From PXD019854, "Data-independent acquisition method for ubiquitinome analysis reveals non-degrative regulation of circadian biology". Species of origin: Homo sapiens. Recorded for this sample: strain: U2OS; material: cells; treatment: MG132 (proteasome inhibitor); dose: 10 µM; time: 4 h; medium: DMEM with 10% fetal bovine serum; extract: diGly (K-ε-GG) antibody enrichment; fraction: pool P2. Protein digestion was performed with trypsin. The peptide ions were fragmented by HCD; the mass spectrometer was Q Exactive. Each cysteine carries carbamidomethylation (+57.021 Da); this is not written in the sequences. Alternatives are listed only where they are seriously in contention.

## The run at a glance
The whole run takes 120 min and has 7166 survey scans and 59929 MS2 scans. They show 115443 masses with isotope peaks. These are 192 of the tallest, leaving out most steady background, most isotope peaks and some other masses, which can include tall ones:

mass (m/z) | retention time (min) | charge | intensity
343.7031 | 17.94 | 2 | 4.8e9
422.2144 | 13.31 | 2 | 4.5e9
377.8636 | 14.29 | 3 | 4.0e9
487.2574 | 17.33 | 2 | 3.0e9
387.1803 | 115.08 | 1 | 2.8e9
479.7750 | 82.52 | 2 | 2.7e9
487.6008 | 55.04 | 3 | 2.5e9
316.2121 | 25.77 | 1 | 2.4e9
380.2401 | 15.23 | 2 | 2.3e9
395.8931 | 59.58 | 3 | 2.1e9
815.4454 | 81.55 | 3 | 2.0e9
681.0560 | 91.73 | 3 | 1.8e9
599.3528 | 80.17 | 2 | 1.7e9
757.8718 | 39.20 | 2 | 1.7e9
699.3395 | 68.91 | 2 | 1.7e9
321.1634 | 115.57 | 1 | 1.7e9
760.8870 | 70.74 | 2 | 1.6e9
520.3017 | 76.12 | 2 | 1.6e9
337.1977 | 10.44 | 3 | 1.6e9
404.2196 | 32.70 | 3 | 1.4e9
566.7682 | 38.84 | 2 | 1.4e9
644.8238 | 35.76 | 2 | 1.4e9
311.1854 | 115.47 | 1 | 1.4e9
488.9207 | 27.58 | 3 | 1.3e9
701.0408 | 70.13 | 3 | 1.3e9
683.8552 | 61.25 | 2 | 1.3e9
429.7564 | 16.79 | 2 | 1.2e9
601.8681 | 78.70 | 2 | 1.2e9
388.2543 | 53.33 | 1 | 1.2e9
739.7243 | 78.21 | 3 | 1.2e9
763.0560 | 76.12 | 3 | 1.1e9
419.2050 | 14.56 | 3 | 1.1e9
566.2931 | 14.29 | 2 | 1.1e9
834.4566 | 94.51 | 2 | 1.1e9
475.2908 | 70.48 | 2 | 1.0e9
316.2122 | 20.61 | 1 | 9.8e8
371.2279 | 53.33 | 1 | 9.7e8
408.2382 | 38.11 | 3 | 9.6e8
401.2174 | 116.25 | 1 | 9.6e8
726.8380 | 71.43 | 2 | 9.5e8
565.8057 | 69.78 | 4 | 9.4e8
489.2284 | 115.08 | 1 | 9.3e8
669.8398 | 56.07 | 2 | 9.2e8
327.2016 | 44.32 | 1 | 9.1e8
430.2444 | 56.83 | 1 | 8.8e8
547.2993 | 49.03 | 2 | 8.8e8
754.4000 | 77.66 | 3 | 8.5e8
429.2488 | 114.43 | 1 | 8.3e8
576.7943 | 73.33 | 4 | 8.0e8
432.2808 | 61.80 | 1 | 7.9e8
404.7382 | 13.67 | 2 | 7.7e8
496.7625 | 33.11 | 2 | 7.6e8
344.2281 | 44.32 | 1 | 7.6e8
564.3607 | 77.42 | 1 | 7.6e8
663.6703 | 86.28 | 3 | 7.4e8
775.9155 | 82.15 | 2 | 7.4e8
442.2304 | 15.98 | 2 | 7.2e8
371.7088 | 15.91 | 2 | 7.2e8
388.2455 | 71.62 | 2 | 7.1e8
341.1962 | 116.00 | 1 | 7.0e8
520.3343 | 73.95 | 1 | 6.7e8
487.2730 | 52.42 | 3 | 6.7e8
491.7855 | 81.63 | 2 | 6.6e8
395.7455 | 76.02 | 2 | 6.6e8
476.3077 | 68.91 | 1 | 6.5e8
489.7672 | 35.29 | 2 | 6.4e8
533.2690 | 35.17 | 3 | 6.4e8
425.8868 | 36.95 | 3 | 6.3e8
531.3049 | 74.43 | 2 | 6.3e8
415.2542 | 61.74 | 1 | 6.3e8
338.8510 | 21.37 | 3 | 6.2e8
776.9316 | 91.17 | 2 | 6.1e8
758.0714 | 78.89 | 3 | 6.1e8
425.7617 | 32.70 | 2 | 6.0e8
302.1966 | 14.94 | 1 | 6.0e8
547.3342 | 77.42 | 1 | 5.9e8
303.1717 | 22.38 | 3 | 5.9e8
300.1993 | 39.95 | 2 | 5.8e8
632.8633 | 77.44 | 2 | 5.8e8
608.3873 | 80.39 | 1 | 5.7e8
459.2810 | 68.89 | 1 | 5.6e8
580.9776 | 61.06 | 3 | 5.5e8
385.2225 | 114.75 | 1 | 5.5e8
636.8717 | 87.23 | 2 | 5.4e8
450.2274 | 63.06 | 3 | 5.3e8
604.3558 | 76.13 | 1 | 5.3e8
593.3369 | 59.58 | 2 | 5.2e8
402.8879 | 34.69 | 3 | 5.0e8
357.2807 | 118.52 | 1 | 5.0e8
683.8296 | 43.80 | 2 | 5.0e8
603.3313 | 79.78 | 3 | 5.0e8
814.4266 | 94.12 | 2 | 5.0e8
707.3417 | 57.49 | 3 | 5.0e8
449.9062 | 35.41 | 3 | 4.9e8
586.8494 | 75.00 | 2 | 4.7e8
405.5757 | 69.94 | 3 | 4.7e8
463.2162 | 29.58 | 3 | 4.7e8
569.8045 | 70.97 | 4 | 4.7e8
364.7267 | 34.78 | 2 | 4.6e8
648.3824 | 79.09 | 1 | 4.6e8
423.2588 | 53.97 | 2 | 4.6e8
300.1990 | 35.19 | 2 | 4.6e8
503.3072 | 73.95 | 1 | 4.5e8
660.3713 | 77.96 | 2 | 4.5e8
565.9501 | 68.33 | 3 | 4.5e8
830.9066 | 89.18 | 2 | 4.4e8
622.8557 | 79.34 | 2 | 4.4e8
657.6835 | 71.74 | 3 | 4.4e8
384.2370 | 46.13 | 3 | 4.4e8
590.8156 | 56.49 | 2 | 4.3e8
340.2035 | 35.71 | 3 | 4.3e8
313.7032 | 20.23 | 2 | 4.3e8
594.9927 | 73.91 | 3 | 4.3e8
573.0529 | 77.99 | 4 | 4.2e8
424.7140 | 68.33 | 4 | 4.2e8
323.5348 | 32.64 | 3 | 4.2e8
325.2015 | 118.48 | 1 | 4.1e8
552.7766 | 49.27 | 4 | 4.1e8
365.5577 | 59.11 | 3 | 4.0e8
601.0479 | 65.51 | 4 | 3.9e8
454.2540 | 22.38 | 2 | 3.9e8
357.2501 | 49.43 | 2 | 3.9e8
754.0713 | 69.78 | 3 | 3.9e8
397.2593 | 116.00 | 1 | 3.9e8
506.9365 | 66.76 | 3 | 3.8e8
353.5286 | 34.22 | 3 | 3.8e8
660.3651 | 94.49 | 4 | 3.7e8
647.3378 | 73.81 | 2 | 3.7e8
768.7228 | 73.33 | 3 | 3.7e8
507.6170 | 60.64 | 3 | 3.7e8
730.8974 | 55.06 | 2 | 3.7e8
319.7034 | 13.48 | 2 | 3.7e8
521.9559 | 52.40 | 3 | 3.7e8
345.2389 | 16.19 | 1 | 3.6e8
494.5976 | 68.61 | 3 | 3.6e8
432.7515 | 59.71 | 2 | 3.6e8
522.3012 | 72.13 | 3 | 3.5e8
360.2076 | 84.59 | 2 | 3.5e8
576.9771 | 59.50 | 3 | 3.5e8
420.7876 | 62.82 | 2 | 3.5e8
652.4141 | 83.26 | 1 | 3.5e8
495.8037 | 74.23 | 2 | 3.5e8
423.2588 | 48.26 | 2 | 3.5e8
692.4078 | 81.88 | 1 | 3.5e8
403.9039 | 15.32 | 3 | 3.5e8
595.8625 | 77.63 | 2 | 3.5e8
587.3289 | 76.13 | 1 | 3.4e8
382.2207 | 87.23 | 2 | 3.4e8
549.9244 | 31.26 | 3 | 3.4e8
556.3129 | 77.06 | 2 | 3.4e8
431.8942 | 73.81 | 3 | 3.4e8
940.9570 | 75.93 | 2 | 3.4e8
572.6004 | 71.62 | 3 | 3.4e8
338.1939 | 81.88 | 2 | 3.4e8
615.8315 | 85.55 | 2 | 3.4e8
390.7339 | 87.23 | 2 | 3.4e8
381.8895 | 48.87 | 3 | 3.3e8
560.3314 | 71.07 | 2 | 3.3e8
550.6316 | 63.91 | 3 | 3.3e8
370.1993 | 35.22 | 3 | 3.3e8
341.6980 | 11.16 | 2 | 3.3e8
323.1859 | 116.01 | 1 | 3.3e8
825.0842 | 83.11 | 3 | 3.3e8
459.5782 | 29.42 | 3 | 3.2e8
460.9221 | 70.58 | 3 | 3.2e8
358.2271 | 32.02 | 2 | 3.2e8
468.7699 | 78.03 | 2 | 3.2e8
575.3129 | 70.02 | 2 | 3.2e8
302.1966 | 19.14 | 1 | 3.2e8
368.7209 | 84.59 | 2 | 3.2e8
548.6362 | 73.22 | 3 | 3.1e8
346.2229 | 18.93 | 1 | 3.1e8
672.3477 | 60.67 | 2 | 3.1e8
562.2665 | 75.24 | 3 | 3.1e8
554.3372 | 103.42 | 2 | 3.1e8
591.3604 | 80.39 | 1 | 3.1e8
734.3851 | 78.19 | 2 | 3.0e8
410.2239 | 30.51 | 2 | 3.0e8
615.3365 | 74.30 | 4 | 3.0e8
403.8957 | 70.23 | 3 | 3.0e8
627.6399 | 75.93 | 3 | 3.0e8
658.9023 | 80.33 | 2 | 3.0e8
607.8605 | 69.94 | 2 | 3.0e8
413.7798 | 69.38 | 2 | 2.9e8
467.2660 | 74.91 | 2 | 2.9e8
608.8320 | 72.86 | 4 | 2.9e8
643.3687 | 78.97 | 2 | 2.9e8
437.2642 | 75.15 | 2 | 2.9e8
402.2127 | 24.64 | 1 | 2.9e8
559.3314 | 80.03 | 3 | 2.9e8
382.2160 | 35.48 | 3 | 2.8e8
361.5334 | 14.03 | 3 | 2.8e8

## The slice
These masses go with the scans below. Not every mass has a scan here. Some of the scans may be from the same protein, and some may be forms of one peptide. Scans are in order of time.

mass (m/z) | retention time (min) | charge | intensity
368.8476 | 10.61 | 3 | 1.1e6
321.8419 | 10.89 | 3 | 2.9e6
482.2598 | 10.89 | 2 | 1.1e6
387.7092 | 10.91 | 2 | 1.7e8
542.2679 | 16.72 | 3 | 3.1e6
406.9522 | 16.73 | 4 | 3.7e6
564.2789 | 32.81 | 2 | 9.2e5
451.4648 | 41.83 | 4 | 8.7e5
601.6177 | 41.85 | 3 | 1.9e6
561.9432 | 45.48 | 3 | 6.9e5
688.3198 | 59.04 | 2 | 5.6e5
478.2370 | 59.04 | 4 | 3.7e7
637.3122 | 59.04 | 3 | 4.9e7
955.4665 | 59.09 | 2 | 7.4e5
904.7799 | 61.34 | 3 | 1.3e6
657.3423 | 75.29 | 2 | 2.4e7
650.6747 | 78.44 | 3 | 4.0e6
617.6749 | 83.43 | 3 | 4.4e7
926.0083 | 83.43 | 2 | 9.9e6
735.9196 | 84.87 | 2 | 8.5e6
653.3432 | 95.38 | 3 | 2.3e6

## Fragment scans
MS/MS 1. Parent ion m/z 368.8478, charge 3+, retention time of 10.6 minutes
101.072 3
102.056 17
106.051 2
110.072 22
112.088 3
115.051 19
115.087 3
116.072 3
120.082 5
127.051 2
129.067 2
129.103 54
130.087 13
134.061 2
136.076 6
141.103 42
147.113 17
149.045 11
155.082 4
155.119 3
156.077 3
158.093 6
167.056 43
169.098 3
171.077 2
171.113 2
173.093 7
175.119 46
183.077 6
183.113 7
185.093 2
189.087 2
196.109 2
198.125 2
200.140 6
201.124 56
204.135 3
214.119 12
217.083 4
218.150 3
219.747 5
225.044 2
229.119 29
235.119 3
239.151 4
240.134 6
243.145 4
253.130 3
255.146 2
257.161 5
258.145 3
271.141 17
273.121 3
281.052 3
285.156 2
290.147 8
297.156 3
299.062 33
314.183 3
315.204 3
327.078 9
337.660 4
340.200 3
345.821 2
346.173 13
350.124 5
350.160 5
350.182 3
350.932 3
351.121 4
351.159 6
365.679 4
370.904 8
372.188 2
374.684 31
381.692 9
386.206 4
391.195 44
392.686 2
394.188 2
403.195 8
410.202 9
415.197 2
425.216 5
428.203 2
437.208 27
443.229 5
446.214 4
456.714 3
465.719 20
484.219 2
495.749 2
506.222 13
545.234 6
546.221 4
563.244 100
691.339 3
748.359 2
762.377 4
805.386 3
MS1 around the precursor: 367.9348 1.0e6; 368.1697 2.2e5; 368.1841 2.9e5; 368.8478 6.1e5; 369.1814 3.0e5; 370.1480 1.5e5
Interpretation: VEAK(+114.04)GDTDR [0.99]
From: Arpin (ARPIN, Q7Z6K5)
Peak labels:
y1+ 175.119
y2+ 290.147
y3+ 391.195
y4+ 506.222
y5+ 563.244
y6+ 805.386
y6++ 403.195
b2+ 229.119
y1-NH3+ 158.093
y2-NH3+ 273.121
y5-H2O+ 545.234
y5-NH3+ 546.221
y6-H2O++ 394.188
a2+ 201.124
internal K(+114.04)GD 415.197
internal EAK(+114.04)-H2O 425.216
internal EAK(+114.04) 443.229
imm. E 102.056
imm. R-NH3 112.088

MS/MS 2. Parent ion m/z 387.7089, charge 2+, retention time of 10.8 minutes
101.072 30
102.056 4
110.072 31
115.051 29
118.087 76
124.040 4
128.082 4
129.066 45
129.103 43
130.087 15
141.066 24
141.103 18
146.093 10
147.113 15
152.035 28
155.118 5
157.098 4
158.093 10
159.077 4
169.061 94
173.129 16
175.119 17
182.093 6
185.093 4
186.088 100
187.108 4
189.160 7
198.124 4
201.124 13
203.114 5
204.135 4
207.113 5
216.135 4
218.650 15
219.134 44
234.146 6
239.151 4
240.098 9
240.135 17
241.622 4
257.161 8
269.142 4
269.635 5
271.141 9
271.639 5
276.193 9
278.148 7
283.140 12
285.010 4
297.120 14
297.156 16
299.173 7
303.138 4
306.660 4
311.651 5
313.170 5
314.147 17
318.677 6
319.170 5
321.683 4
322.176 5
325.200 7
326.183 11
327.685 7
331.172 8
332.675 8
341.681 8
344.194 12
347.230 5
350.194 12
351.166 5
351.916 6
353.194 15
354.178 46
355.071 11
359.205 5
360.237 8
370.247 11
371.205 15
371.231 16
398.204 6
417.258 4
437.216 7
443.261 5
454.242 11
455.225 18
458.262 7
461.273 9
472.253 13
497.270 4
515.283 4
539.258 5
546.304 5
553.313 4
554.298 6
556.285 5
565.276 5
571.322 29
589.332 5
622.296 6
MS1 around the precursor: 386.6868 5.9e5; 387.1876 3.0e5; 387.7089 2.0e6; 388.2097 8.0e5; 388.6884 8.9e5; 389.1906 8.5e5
Interpretation: unknown

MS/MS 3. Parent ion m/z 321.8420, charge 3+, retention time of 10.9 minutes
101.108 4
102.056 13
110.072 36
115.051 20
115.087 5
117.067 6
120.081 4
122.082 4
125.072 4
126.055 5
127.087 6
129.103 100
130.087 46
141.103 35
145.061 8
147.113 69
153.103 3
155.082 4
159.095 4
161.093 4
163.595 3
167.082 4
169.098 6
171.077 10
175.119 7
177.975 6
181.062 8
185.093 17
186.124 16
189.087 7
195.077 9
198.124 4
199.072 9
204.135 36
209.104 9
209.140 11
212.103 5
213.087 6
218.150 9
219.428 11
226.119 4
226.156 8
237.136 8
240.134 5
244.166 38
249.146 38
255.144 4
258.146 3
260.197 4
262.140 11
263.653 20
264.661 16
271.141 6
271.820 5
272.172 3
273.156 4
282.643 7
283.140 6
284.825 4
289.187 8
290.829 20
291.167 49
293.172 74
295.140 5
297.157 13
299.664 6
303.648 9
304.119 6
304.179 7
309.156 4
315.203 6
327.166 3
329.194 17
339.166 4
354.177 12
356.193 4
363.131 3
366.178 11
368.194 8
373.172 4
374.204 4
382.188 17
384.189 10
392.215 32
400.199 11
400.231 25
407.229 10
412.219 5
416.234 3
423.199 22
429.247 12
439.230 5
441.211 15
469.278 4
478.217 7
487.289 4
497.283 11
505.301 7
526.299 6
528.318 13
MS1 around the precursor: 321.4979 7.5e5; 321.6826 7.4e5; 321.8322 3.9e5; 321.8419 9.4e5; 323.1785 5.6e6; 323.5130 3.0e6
Interpretation: ESK(+114.04)LTSGK [0.95]
From: Probable ATP-dependent RNA helicase DDX52 (DDX52, Q9Y2R4)
Peak labels:
y1+ 147.113
y2+ 204.135
y3+ 291.167
y4+ 392.215
y5+ 505.301
y1-H2O+ 129.103
y1-NH3+ 130.087
y2-H2O+ 186.124
y3-H2O+ 273.156
y4-H2O+ 374.204
y5-H2O+ 487.289
b2-H2O+ 199.072
b3-H2O+ 441.211
b7-H2O++ 400.199
a1+ 102.056
a2+ 189.087
imm. K 101.108

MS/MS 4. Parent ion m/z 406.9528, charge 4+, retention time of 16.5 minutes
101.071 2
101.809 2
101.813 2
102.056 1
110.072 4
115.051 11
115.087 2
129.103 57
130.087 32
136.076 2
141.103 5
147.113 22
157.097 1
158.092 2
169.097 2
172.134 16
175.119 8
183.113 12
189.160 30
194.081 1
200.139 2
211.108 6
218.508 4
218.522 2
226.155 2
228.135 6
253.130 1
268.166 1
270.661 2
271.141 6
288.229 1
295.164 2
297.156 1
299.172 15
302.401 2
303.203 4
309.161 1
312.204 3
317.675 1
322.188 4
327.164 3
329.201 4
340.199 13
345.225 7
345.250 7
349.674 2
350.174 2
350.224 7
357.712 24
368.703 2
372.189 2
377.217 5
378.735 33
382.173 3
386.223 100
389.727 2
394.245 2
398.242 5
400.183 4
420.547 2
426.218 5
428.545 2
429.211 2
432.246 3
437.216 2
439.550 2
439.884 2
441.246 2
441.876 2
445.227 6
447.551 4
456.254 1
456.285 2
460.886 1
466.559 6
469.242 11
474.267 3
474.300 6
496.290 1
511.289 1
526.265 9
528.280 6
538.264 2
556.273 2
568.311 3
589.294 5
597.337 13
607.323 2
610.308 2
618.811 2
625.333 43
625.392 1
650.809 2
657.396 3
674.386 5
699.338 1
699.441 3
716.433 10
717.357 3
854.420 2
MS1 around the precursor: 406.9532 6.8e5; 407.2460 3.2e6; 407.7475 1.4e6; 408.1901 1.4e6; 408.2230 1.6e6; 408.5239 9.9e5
Interpretation: LNPGK(+114.04)M(+15.99)HQDEGLR [0.90]
From: Angiomotin (AMOT, Q4VCS5)
Peak labels:
y1+ 175.119
y3+ 345.225
y4+ 474.267
y5+ 589.294
y6+ 717.357
y7+ 854.420
y10++ 650.809
y11++ 699.338
y11+++ 466.559
b2+ 228.135
y1-NH3+ 158.092
y4-H2O+ 456.254
y6-H2O++ 350.174
y10-CH4SO++ 618.811
b2-NH3+ 211.108
b5-NH3+ 607.323
a2+ 200.139
imm. Q 101.071
imm. E 102.056
imm. H 110.072

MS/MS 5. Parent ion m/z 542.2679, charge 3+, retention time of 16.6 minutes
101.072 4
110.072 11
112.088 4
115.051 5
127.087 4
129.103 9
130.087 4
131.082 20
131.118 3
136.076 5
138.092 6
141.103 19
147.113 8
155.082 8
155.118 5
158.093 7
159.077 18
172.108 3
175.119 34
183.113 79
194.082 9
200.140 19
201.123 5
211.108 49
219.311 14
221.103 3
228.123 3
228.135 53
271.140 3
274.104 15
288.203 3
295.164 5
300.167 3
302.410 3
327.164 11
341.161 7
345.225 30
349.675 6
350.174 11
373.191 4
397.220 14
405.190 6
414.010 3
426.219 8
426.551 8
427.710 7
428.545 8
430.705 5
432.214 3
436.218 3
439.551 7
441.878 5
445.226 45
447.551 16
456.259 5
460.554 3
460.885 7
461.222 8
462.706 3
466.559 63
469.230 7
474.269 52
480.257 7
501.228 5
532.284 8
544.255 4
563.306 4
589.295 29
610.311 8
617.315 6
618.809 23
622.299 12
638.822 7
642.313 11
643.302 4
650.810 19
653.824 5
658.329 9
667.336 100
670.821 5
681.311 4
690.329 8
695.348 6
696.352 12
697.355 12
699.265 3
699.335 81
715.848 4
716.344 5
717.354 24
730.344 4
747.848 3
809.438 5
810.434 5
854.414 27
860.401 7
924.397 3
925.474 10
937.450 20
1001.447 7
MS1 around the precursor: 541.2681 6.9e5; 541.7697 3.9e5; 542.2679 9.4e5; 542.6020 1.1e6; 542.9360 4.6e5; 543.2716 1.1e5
Same neutral mass as scan 4, in a different charge state and at about the same time. Recurring here: scan 4's y3+, y4+, y5+, y6+, y7+, y10++, y11++ and y11+++.
Interpretation: LNPGK(+114.04)M(+15.99)HQDEGLR [0.99]
From: Angiomotin (AMOT, Q4VCS5)
Peak labels:
y1+ 175.119
y2+ 288.203
y3+ 345.225
y4+ 474.269
y5+ 589.295
y6+ 717.354
y7+ 854.414
y7++ 427.710
y8+ 1001.447
y8++ 501.228
y9++ 622.299
y10++ 650.810
y11++ 699.335
y11+++ 466.559
b2+ 228.135
y1-NH3+ 158.093
y4-H2O+ 456.259
y6-H2O++ 350.174
y8-CH4SO+ 937.450
y8-CH4SO++ 469.230
y10-CH4SO++ 618.809
y11-CH4SO++ 667.336
y11-H2O++ 690.329
y12-NH3++ 747.848
b2-NH3+ 211.108
a2+ 200.140
internal PGK(+114.04) 397.220
internal PGK(+114.04)M(+15.99) 544.255
internal PGK(+114.04)M(+15.99)H 681.311
imm. Q 101.072
imm. H 110.072
imm. R-NH3 112.088

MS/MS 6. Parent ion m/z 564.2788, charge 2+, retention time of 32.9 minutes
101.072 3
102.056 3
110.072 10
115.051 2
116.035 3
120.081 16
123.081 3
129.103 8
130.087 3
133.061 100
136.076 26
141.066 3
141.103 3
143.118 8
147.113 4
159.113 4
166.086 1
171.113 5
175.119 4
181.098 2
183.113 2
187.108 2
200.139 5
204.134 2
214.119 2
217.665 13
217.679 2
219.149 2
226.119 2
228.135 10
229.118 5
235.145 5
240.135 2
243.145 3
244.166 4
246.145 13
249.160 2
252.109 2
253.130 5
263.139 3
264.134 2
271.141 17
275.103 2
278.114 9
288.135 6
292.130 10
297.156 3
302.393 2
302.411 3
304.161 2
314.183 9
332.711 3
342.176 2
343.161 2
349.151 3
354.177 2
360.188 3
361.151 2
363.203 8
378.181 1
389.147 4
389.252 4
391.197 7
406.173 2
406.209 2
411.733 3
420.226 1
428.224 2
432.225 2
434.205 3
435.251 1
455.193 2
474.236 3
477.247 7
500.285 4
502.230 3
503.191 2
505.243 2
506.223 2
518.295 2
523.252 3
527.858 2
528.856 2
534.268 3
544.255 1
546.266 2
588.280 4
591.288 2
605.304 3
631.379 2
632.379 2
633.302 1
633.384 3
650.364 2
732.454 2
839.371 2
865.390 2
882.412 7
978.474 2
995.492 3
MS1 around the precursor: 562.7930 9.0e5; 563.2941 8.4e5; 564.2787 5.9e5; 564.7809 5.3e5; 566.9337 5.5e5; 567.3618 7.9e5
Interpretation: AK(+114.04)YQYGGLN [0.99]
From: Serine/threonine-protein phosphatase PP1-beta catalytic subunit (PPP1CB, P62140)
Peak labels:
y1+ 133.061
y2+ 246.145
y4+ 360.188
y5+ 523.252
b2+ 314.183
b3+ 477.247
b4+ 605.304
b7+ 882.412
b8+ 995.492
y1-H2O+ 115.051
y1-NH3+ 116.035
y2-H2O+ 228.135
y2-NH3+ 229.118
y4-H2O+ 342.176
y4-NH3+ 343.161
y5-NH3+ 506.223
b2-NH3+ 297.156
b4-NH3+ 588.280
b7-NH3+ 865.390
b8-NH3+ 978.474
internal GL-CO 143.118
internal GL 171.113
internal YQ-CO 264.134
internal YGG 278.114
internal YQ 292.130
internal QYG 349.151
internal YGGL 391.197
internal QYGG 406.173
internal K(+114.04)Y 406.209
internal YQY 455.193
internal K(+114.04)YQ 534.268
imm. Q 101.072
imm. Y 136.076

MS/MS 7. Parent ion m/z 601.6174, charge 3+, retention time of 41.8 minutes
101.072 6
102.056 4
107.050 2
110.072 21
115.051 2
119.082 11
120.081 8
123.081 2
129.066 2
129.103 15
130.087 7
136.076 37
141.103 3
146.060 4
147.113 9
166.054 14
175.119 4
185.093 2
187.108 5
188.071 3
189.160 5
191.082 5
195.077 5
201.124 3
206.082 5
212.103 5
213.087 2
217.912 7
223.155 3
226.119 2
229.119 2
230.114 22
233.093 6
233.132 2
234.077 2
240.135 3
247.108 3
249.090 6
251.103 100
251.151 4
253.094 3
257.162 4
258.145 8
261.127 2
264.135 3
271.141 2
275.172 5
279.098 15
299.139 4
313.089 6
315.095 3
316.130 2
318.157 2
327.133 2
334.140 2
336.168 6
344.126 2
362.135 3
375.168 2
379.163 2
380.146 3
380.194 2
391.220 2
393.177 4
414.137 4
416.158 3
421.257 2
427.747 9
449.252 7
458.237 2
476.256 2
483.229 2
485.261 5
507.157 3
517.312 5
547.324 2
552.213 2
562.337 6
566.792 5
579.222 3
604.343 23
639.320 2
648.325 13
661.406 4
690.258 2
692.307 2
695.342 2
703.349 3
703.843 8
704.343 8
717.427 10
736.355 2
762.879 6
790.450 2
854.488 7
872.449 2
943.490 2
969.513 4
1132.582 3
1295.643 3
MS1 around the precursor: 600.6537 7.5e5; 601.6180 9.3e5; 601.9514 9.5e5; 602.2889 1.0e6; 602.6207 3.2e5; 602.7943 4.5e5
Interpretation: DYTQYYDHISK(+114.04)QK [0.99]
From: Translation initiation factor eIF2 assembly protein (CDC123, O75794)
Peak labels:
y1+ 147.113
y2+ 275.172
y3+ 517.312
y4+ 604.343
y5+ 717.427
y6+ 854.488
y6++ 427.747
y7+ 969.513
y7++ 485.261
y8+ 1132.582
y8++ 566.792
y9+ 1295.643
y9++ 648.325
y11++ 762.879
b2+ 279.098
b3+ 380.146
y1-H2O+ 129.103
y1-NH3+ 130.087
y2-H2O+ 257.162
y2-NH3+ 258.145
y7-H2O++ 476.256
y9-H2O++ 639.320
y10-H2O++ 703.349
y10-NH3++ 703.843
b3-H2O+ 362.135
a2+ 251.103
internal IS 201.124
internal TQ-H2O 212.103
internal HI-CO 223.155
internal TQ 230.114
internal HI 251.151
internal DH 253.094
internal YY-CO 299.139
internal YY 327.133
internal YTQ-H2O 375.168
internal YTQ 393.177
internal YDH 416.158
internal SK(+114.04)Q 458.237
internal YYDH 579.222
imm. Q 101.072
imm. H 110.072
imm. Y 136.076
y10-NH3++ iso1 704.343

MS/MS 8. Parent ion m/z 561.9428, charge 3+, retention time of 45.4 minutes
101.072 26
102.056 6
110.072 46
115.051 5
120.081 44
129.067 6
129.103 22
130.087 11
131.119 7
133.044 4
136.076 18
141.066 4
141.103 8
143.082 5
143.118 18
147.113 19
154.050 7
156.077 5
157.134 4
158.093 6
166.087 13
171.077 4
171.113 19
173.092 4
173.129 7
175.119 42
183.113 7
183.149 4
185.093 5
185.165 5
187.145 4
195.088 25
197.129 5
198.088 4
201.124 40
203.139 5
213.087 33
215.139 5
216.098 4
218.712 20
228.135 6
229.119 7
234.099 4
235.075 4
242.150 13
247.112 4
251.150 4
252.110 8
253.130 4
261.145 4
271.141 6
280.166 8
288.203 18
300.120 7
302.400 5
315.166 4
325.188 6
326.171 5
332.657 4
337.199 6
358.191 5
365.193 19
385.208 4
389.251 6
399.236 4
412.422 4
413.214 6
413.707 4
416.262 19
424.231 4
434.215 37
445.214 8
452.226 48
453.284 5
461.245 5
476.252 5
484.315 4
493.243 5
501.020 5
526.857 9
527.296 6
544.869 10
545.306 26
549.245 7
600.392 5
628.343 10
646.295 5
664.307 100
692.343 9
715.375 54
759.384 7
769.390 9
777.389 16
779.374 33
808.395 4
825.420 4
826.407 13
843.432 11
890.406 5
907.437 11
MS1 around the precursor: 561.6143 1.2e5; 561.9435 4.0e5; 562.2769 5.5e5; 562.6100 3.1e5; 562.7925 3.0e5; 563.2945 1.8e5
Interpretation: HGGLSPDLQSM(+15.99)EQIR [0.99]
From: Serine/threonine-protein phosphatase PP1-beta catalytic subunit (PPP1CB, P62140) (or a close relative)
Peak labels:
y1+ 175.119
y2+ 288.203
y3+ 416.262
y4+ 545.306
y5+ 692.343
y6+ 779.374
y7+ 907.437
b2+ 195.088
b3+ 252.110
b4+ 365.193
b5+ 452.226
b7+ 664.307
b7++ 332.657
b8+ 777.389
y1-NH3+ 158.093
y3-NH3+ 399.236
y4-H2O+ 527.296
y5-CH4SO+ 628.343
y6-CH4SO+ 715.375
y7-CH4SO+ 843.432
y7-NH3+ 890.406
y7-H2O++ 445.214
b3-H2O+ 234.099
b5-H2O+ 434.215
b7-H2O+ 646.295
b8-H2O+ 759.384
a4+ 337.199
a5+ 424.231
internal GG 115.051
internal GL-CO 143.118
internal GL 171.113
internal LS-CO 173.129
internal LS-H2O 183.113
internal SP 185.093
internal QS-H2O 198.088
internal LS 201.124
internal PD 213.087
internal QS 216.098
internal GGL 228.135
internal DL 229.119
internal SM(+15.99) 235.075
internal LQ 242.150
internal SPD 300.120
internal GGLS 315.166
internal PDL 326.171
imm. Q 101.072
imm. E 102.056
imm. H 110.072

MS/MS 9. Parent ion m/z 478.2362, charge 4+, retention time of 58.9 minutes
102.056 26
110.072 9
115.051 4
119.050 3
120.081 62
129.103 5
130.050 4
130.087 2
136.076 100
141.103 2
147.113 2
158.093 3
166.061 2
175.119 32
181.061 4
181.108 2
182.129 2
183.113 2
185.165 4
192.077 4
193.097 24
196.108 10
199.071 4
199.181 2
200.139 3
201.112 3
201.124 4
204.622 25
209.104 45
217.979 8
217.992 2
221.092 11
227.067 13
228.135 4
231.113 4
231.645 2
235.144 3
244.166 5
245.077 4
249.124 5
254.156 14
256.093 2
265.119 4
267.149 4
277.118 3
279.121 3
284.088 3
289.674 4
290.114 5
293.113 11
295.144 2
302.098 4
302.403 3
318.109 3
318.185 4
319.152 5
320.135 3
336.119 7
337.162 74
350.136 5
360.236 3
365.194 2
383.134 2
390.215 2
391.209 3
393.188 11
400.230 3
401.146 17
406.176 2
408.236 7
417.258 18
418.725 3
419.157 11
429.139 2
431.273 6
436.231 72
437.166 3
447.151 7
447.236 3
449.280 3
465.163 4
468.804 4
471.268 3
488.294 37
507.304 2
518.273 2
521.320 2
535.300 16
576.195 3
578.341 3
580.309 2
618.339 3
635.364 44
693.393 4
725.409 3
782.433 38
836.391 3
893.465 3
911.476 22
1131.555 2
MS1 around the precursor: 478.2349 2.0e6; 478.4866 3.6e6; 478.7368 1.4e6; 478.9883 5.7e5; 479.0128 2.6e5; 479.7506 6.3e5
Interpretation: AHQVVEDGYEFFAK(+114.04)R [0.99]
From: Serine/threonine-protein phosphatase PP1-beta catalytic subunit (PPP1CB, P62140) (or a close relative)
Peak labels:
y1+ 175.119
y2+ 417.258
y3+ 488.294
y4+ 635.364
y4++ 318.185
y5+ 782.433
y6+ 911.476
y8+ 1131.555
b2+ 209.104
b3+ 337.162
b4+ 436.231
b5+ 535.300
b8+ 836.391
y1-NH3+ 158.093
y2-NH3+ 400.230
y3-NH3+ 471.268
y4-NH3+ 618.339
y6-H2O+ 893.465
y6-H2O++ 447.236
b3-H2O+ 319.152
b3-NH3+ 320.135
b5-NH3+ 518.273
a2+ 181.108
a4+ 408.236
a5+ 507.304
internal GY-CO 193.097
internal QV-CO 200.139
internal GY 221.092
internal ED-H2O 227.067
internal QV 228.135
internal ED 245.077
internal EF-CO 249.124
internal YE-CO 265.119
internal FF-CO 267.149
internal EF 277.118
internal EDG-H2O 284.088
internal YE 293.113
internal FF 295.144
internal EDG 302.098
internal DGY 336.119
internal GYE 350.136
internal HQV 365.194
internal EDGY 465.163
imm. E 102.056
imm. H 110.072
imm. F 120.081
imm. Y 136.076

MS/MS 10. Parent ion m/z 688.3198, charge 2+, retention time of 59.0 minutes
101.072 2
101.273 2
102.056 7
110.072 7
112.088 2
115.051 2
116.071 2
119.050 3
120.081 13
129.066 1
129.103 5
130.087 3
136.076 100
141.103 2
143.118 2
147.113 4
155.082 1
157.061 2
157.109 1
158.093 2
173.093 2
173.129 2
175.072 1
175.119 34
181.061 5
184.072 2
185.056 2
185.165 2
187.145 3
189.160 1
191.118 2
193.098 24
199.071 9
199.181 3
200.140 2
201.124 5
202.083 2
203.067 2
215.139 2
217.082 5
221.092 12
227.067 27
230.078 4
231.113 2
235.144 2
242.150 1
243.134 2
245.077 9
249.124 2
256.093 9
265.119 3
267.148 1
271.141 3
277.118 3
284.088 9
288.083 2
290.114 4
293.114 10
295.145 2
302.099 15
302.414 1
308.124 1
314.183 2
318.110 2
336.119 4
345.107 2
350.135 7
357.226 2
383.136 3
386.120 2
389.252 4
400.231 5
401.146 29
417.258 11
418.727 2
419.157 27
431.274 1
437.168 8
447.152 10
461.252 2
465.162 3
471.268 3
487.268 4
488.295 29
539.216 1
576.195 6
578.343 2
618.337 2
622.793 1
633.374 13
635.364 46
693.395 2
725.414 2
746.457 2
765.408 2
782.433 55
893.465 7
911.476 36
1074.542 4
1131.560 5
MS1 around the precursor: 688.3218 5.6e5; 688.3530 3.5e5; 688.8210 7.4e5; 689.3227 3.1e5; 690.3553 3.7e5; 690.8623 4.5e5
Against scan 9, the neutral mass is about 534.29 Da lighter. The peaks in common include scan 9's y1+, y2+, y3+, y4+, y5+, y6+ and y8+. Shifted by that mass: that scan's b8+ to 302.099 (b3+ here).
Interpretation: EDGYEFFAK(+114.04)R [0.99]
From: Serine/threonine-protein phosphatase PP1-beta catalytic subunit (PPP1CB, P62140) (or a close relative)
Peak labels:
y1+ 175.119
y2+ 417.258
y3+ 488.295
y4+ 635.364
y5+ 782.433
y6+ 911.476
y7+ 1074.542
y8+ 1131.560
b2+ 245.077
b3+ 302.099
b4+ 465.162
y1-H2O+ 157.109
y1-NH3+ 158.093
y2-NH3+ 400.231
y3-NH3+ 471.268
y4-NH3+ 618.337
y5-NH3+ 765.408
y6-H2O+ 893.465
b2-H2O+ 227.067
b3-H2O+ 284.088
b4-H2O+ 447.152
b5-H2O+ 576.195
a1+ 102.056
a2+ 217.082
a4+ 437.168
internal GY-CO 193.098
internal GY 221.092
internal EF-CO 249.124
internal YE-CO 265.119
internal FF-CO 267.148
internal EF 277.118
internal YE 293.114
internal FF 295.145
internal AK(+114.04) 314.183
internal DGY 336.119
internal GYE 350.135
internal FAK(+114.04) 461.252
imm. R-NH3 112.088
imm. F 120.081
imm. Y 136.076

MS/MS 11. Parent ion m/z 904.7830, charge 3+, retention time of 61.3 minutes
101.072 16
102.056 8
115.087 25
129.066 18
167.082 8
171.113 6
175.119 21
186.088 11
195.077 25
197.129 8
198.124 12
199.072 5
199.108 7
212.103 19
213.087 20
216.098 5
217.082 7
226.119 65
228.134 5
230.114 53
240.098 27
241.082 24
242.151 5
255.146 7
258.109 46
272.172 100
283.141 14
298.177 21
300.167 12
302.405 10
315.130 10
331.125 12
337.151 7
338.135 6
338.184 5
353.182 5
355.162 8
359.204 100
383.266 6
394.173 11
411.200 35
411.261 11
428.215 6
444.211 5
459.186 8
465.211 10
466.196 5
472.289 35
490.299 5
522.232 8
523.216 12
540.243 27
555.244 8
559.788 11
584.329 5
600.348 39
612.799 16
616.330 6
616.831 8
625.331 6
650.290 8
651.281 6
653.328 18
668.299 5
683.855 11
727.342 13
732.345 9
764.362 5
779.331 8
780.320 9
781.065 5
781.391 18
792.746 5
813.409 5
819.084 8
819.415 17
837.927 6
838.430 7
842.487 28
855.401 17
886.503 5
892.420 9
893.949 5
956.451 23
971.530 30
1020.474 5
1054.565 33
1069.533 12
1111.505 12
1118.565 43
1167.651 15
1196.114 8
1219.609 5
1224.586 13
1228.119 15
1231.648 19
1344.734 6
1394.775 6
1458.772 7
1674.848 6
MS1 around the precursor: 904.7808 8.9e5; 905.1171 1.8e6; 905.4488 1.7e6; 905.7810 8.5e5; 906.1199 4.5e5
Interpretation: QEPQGQEIQSENLIM(+15.99)EK(+114.04)QLSPR [0.99]
From: Angiomotin (AMOT, Q4VCS5)
Peak labels:
y1+ 175.119
y2+ 272.172
y3+ 359.204
y4+ 472.289
y5+ 600.348
y6+ 842.487
y7+ 971.530
y8+ 1118.565
y8++ 559.788
y9+ 1231.648
y9++ 616.330
y10+ 1344.734
y11+ 1458.772
y13+ 1674.848
y13++ 837.927
y20++ 1228.119
y20+++ 819.084
b2+ 258.109
b3+ 355.162
b5+ 540.243
b6+ 668.299
y2-NH3+ 255.146
y4-NH3++ 228.134
y8-CH4SO+ 1054.565
y9-CH4SO+ 1167.651
y9-CH4SO++ 584.329
y11-CH4SO+ 1394.775
y20-CH4SO++ 1196.114
y20-NH3++ 1219.609
b2-H2O+ 240.098
b2-NH3+ 241.082
b3-H2O+ 337.151
b3-NH3+ 338.135
b4-H2O+ 465.211
b4-NH3+ 466.196
b5-H2O+ 522.232
b5-NH3+ 523.216
b6-H2O+ 650.290
b6-NH3+ 651.281
b7-H2O+ 779.331
b7-NH3+ 780.320
b8-H2O+ 892.420
b9-H2O+ 1020.474
a1+ 101.072
a2+ 230.114
internal QG 186.088
internal PQ-CO 198.124
internal SE-H2O 199.072
internal QS 216.098
internal SE 217.082
internal PQ 226.119
internal IQ 242.151
internal PQG 283.141
internal LSP 298.177
internal GQE 315.130
internal SEN 331.125
internal PQGQ 411.200
internal GQEI 428.215
internal SENL 444.211
internal QSEN 459.186
internal PQGQEI 653.328
imm. E 102.056
y9++ iso1 616.831
y20+++ iso1 819.415
y13++ iso1 838.430

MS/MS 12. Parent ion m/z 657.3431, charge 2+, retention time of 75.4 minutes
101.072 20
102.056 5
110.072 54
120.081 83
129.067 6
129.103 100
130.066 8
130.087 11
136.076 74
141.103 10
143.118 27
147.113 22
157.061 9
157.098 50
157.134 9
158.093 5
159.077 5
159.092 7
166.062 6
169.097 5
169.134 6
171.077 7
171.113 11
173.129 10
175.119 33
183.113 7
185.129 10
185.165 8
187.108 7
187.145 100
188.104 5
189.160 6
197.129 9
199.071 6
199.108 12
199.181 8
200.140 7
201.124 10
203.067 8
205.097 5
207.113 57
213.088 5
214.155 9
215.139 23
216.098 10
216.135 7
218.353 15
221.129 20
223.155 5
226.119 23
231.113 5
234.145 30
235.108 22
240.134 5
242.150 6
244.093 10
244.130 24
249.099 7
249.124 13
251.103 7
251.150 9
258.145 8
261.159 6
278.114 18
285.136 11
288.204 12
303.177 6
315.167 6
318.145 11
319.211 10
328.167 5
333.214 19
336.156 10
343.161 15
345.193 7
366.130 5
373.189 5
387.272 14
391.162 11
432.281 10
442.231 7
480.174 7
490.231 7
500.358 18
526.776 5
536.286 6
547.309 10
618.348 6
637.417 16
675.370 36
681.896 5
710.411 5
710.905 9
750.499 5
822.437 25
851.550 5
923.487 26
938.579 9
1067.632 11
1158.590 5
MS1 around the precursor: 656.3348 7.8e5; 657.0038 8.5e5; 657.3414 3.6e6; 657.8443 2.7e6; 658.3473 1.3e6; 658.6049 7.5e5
Interpretation: GVSFTFGADVVSK [0.99]
From: Serine/threonine-protein phosphatase PP1-beta catalytic subunit (PPP1CB, P62140)
Peak labels:
y1+ 147.113
y2+ 234.145
y3+ 333.214
y4+ 432.281
y5+ 547.309
y6+ 618.348
y7+ 675.370
y8+ 822.437
y9+ 923.487
b2+ 157.098
b3+ 244.130
y1-NH3+ 130.087
y10-H2O++ 526.776
b3-H2O+ 226.119
b4-H2O+ 373.189
a2+ 129.103
a3+ 216.135
internal GAD 244.093
internal SFT-H2O 318.145
internal SFT 336.156
internal GADV 343.161
internal FGAD 391.162
imm. F 120.081

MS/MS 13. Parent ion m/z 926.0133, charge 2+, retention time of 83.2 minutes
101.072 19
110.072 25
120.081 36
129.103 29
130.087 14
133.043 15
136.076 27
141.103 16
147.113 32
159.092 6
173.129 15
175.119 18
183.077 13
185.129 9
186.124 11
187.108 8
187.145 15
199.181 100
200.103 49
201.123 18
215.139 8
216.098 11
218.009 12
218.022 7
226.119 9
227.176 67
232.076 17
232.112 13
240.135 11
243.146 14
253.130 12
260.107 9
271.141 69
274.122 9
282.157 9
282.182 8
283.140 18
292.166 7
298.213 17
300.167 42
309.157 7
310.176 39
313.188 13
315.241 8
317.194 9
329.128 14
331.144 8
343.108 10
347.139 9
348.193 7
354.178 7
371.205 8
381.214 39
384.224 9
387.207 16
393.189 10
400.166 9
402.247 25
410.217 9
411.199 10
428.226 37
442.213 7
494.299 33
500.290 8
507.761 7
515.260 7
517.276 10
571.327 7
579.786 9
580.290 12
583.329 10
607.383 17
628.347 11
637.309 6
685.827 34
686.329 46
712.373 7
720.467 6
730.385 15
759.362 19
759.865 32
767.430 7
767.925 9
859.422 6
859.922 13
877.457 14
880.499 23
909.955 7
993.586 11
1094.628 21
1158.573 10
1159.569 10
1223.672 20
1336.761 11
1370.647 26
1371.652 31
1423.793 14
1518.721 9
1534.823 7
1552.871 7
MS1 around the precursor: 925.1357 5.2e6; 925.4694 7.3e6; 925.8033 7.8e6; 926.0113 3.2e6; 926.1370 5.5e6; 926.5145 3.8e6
Interpretation: GK(+114.04)QSLETICLLLAYK [0.90]
From: Serine/threonine-protein phosphatase PP1-beta catalytic subunit (PPP1CB, P62140) (or a close relative)
Peak labels:
y1+ 147.113
y2+ 310.176
y3+ 381.214
y4+ 494.299
y5+ 607.383
y6+ 720.467
y7+ 880.499
y8+ 993.586
y9+ 1094.628
y10+ 1223.672
y11+ 1336.761
y12+ 1423.793
b2+ 300.167
b3+ 428.226
b4+ 515.260
b5+ 628.347
y1-H2O+ 129.103
y1-NH3+ 130.087
y2-H2O+ 292.166
y13-NH3+ 1534.823
y13-H2O++ 767.430
b2-H2O+ 282.157
b2-NH3+ 283.140
b3-H2O+ 410.217
b3-NH3+ 411.199
internal LLA 298.213
internal LAY 348.193
internal ICL 387.207
internal ICLL 500.290
imm. Q 101.072
imm. C(cam) 133.043
imm. Y 136.076
y13-H2O++ iso1 767.925

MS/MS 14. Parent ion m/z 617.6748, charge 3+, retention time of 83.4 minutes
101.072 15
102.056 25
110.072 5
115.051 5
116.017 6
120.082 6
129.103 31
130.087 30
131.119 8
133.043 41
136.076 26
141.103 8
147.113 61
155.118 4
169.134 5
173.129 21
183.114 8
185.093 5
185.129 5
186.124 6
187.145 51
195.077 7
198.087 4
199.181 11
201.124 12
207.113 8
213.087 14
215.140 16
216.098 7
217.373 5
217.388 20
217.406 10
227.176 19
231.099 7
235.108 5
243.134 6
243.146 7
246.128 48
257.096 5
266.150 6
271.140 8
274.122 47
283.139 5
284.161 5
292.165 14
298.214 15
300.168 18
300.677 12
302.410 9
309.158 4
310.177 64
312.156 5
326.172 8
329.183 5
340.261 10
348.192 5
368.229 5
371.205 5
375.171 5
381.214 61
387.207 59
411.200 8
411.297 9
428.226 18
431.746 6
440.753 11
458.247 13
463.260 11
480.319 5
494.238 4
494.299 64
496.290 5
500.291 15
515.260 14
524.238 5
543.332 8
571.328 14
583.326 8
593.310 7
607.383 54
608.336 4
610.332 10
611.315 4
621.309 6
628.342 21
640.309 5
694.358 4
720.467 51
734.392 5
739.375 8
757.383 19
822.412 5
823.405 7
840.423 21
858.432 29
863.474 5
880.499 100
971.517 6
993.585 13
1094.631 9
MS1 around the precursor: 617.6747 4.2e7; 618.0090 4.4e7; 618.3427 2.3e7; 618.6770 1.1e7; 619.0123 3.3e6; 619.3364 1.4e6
The same neutral mass as scan 13, in a different charge state and at about the same time. The peaks in common include scan 13's y2+, y3+, y4+, y5+, y6+, y7+, y8+ and y9+.
Interpretation: GK(+114.04)QSLETICLLLAYK [0.99]
From: Serine/threonine-protein phosphatase PP1-beta catalytic subunit (PPP1CB, P62140) (or a close relative)
Peak labels:
y1+ 147.113
y2+ 310.177
y3+ 381.214
y4+ 494.299
y5+ 607.383
y6+ 720.467
y7+ 880.499
y7++ 440.753
y8+ 993.585
y9+ 1094.631
b2+ 300.168
b3+ 428.226
b4+ 515.260
b5+ 628.342
b6+ 757.383
b7+ 858.432
b8+ 971.517
y1-H2O+ 129.103
y1-NH3+ 130.087
y2-H2O+ 292.165
y7-NH3+ 863.474
b2-NH3+ 283.139
b3-NH3+ 411.200
b5-H2O+ 610.332
b5-NH3+ 611.315
b6-H2O+ 739.375
b7-H2O+ 840.423
internal SL-CO 173.129
internal SL-H2O 183.114
internal LA 185.129
internal TI-CO 187.145
internal QS-H2O 198.087
internal LL-CO 199.181
internal SL 201.124
internal AY-CO 207.113
internal ET-H2O 213.087
internal TI 215.140
internal QS 216.098
internal LL 227.176
internal ET 231.099
internal AY 235.108
internal LE 243.134
internal IC-CO 246.128
internal IC 274.122
internal LLA 298.214
internal QSL 329.183
internal LLL 340.261
internal LAY 348.192
internal K(+114.04)Q 371.205
internal TIC 375.171
internal ICL 387.207
internal LLLA 411.297
internal ICLL 500.291
imm. Q 101.072
imm. E 102.056
imm. C(cam) 133.043
imm. Y 136.076

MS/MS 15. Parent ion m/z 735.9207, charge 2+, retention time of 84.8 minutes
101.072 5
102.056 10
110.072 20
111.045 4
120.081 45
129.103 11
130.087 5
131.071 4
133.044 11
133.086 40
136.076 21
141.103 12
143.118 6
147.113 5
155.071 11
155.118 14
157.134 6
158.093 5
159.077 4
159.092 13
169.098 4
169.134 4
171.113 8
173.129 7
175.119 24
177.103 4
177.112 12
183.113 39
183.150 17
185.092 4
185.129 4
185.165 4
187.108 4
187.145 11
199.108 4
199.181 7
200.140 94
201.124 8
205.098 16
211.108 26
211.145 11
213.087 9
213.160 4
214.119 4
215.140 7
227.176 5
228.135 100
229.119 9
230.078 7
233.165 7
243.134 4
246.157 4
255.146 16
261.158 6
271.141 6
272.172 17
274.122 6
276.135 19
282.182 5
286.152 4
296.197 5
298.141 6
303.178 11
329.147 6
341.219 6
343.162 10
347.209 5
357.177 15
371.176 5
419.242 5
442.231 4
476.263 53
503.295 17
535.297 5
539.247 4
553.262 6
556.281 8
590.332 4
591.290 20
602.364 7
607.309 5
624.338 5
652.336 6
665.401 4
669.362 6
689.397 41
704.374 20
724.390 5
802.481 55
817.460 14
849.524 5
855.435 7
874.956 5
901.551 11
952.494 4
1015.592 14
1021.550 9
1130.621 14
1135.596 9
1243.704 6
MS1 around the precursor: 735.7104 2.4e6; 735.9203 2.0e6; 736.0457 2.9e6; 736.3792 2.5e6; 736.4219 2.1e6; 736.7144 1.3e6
Interpretation: LNLDNVISVSIGAR [0.99]
From: Probable ATP-dependent RNA helicase DDX52 (DDX52, Q9Y2R4)
Peak labels:
y1+ 175.119
y2+ 246.157
y3+ 303.178
y5+ 503.295
y6+ 602.364
y7+ 689.397
y8+ 802.481
y9+ 901.551
y10+ 1015.592
y11+ 1130.621
y12+ 1243.704
b2+ 228.135
b3+ 341.219
b6+ 669.362
y1-NH3+ 158.093
y3-NH3+ 286.152
b2-NH3+ 211.108
b5-NH3+ 553.262
b6-NH3+ 652.336
a2+ 200.140
internal DNV 329.147
internal NLD 343.162
internal LDNV 442.231

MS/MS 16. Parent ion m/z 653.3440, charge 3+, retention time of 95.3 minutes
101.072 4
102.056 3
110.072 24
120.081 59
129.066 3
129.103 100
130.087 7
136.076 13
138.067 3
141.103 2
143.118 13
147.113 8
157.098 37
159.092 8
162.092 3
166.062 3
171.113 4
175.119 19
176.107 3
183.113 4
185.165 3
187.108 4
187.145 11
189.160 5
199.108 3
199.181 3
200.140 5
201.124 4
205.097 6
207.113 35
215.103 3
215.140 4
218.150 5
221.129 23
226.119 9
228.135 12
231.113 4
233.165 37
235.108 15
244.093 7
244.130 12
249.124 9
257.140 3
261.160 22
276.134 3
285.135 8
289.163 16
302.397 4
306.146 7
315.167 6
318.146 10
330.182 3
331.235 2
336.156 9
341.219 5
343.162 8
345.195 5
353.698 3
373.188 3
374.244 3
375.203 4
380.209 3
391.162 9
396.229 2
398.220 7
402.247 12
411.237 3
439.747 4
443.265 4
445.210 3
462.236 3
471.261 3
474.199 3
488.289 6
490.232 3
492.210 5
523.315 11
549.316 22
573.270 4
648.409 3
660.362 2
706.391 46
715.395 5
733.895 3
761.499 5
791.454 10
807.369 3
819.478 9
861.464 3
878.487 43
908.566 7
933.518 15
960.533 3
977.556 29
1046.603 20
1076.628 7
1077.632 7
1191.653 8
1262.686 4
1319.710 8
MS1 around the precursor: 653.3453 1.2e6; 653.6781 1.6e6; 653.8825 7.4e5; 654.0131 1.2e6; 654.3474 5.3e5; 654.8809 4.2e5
Relative to scan 12, this peptide measures about 644.34 Da heavier. Shared peaks include scan 12's b2+ and b3+. Shifted by that mass: that scan's y1+ to 791.454 (y5+ here), y2+ to 878.487 (y6+ here), y3+ to 977.556 (y7+ here), y4+ to 1076.628 (y8+ here), y5+ to 1191.653 (y9+ here).
Interpretation: GVSFTFGADVVSK(+114.04)FLNR [0.99]
From: Serine/threonine-protein phosphatase PP1-beta catalytic subunit (PPP1CB, P62140)
Peak labels:
y1+ 175.119
y2+ 289.163
y3+ 402.247
y4+ 549.316
y5+ 791.454
y5++ 396.229
y6+ 878.487
y6++ 439.747
y7+ 977.556
y8+ 1076.628
y9+ 1191.653
y10+ 1262.686
y11+ 1319.710
y11++ 660.362
y12++ 733.895
b2+ 157.098
b3+ 244.130
y6-NH3+ 861.464
y7-NH3+ 960.533
b3-H2O+ 226.119
b4-H2O+ 373.188
a2+ 129.103
internal GA-CO 101.072
internal GA 129.066
internal VS 187.108
internal LN-CO 200.140
internal FG 205.097
internal SF-CO 207.113
internal DV 215.103
internal FT-CO 221.129
internal LN 228.135
internal FT-H2O 231.113
internal SF 235.108
internal GAD 244.093
internal FT 249.124
internal FGA 276.134
internal TFG 306.146
internal SFT-H2O 318.146
internal SFT 336.156
internal GADV 343.162
internal FLN 375.203
internal FGAD 391.162
imm. F 120.081
y8+ iso1 1077.632
Likely co-fragmented peptide: LFHFLGIFLAK [z=2] - y1+ 147.113, y2+ 218.150, b2+ 261.160, y3+ 331.235, b3+ 398.220, y6+ 648.409, b6+ 715.395, y7+ 761.499, y8+ 908.566

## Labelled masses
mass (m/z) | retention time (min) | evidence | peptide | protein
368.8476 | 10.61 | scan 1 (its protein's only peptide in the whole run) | VEAK(+114.04)GDTDR | ARPIN (rests on one peptide)
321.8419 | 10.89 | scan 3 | ESK(+114.04)LTSGK | DDX52
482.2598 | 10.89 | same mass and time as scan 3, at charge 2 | ESK(+114.04)LTSGK | DDX52
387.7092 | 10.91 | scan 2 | no label | -
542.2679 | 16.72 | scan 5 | LNPGK(+114.04)M(+15.99)HQDEGLR | AMOT
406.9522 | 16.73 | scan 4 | LNPGK(+114.04)M(+15.99)HQDEGLR | AMOT
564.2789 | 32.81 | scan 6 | AK(+114.04)YQYGGLN | PPP1CB
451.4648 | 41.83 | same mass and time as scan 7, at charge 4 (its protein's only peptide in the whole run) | DYTQYYDHISK(+114.04)QK | CDC123 (rests on one peptide)
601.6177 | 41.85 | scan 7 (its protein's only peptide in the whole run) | DYTQYYDHISK(+114.04)QK | CDC123 (rests on one peptide)
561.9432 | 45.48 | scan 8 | HGGLSPDLQSM(+15.99)EQIR | PPP1CB (or a close relative)
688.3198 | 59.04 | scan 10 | EDGYEFFAK(+114.04)R | PPP1CB (or a close relative)
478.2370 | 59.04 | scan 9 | AHQVVEDGYEFFAK(+114.04)R | PPP1CB (or a close relative)
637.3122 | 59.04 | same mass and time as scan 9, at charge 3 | AHQVVEDGYEFFAK(+114.04)R | PPP1CB (or a close relative)
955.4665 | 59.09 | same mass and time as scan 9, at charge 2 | AHQVVEDGYEFFAK(+114.04)R | PPP1CB (or a close relative)
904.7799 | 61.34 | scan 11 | QEPQGQEIQSENLIM(+15.99)EK(+114.04)QLSPR | AMOT
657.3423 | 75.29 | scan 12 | GVSFTFGADVVSK | PPP1CB
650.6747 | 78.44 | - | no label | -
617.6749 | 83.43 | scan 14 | GK(+114.04)QSLETICLLLAYK | PPP1CB (or a close relative)
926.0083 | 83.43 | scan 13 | GK(+114.04)QSLETICLLLAYK | PPP1CB (or a close relative)
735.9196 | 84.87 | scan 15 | LNLDNVISVSIGAR | DDX52
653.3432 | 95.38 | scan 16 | GVSFTFGADVVSK(+114.04)FLNR | PPP1CB

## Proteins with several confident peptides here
- Scans 3 and 15: 2 peptides of Probable ATP-dependent RNA helicase DDX52 (DDX52, Q9Y2R4). These scans cover residues 124-131 and 366-379 of its 599 residues.
- Scans 4, 5 and 11: 2 peptides of Angiomotin (AMOT, Q4VCS5). These scans cover residues 78-99 and 152-164 of its 1084 residues.
- Scans 6, 8, 9, 10, 12, 13, 14 and 16: 7 peptides of Serine/threonine-protein phosphatase PP1-beta catalytic subunit (PPP1CB, P62140). These scans cover residues 96-110, 172-186, 221-237, 246-260 and 302-310 of its 327 residues. 4 of the peptides could also come from a close relative.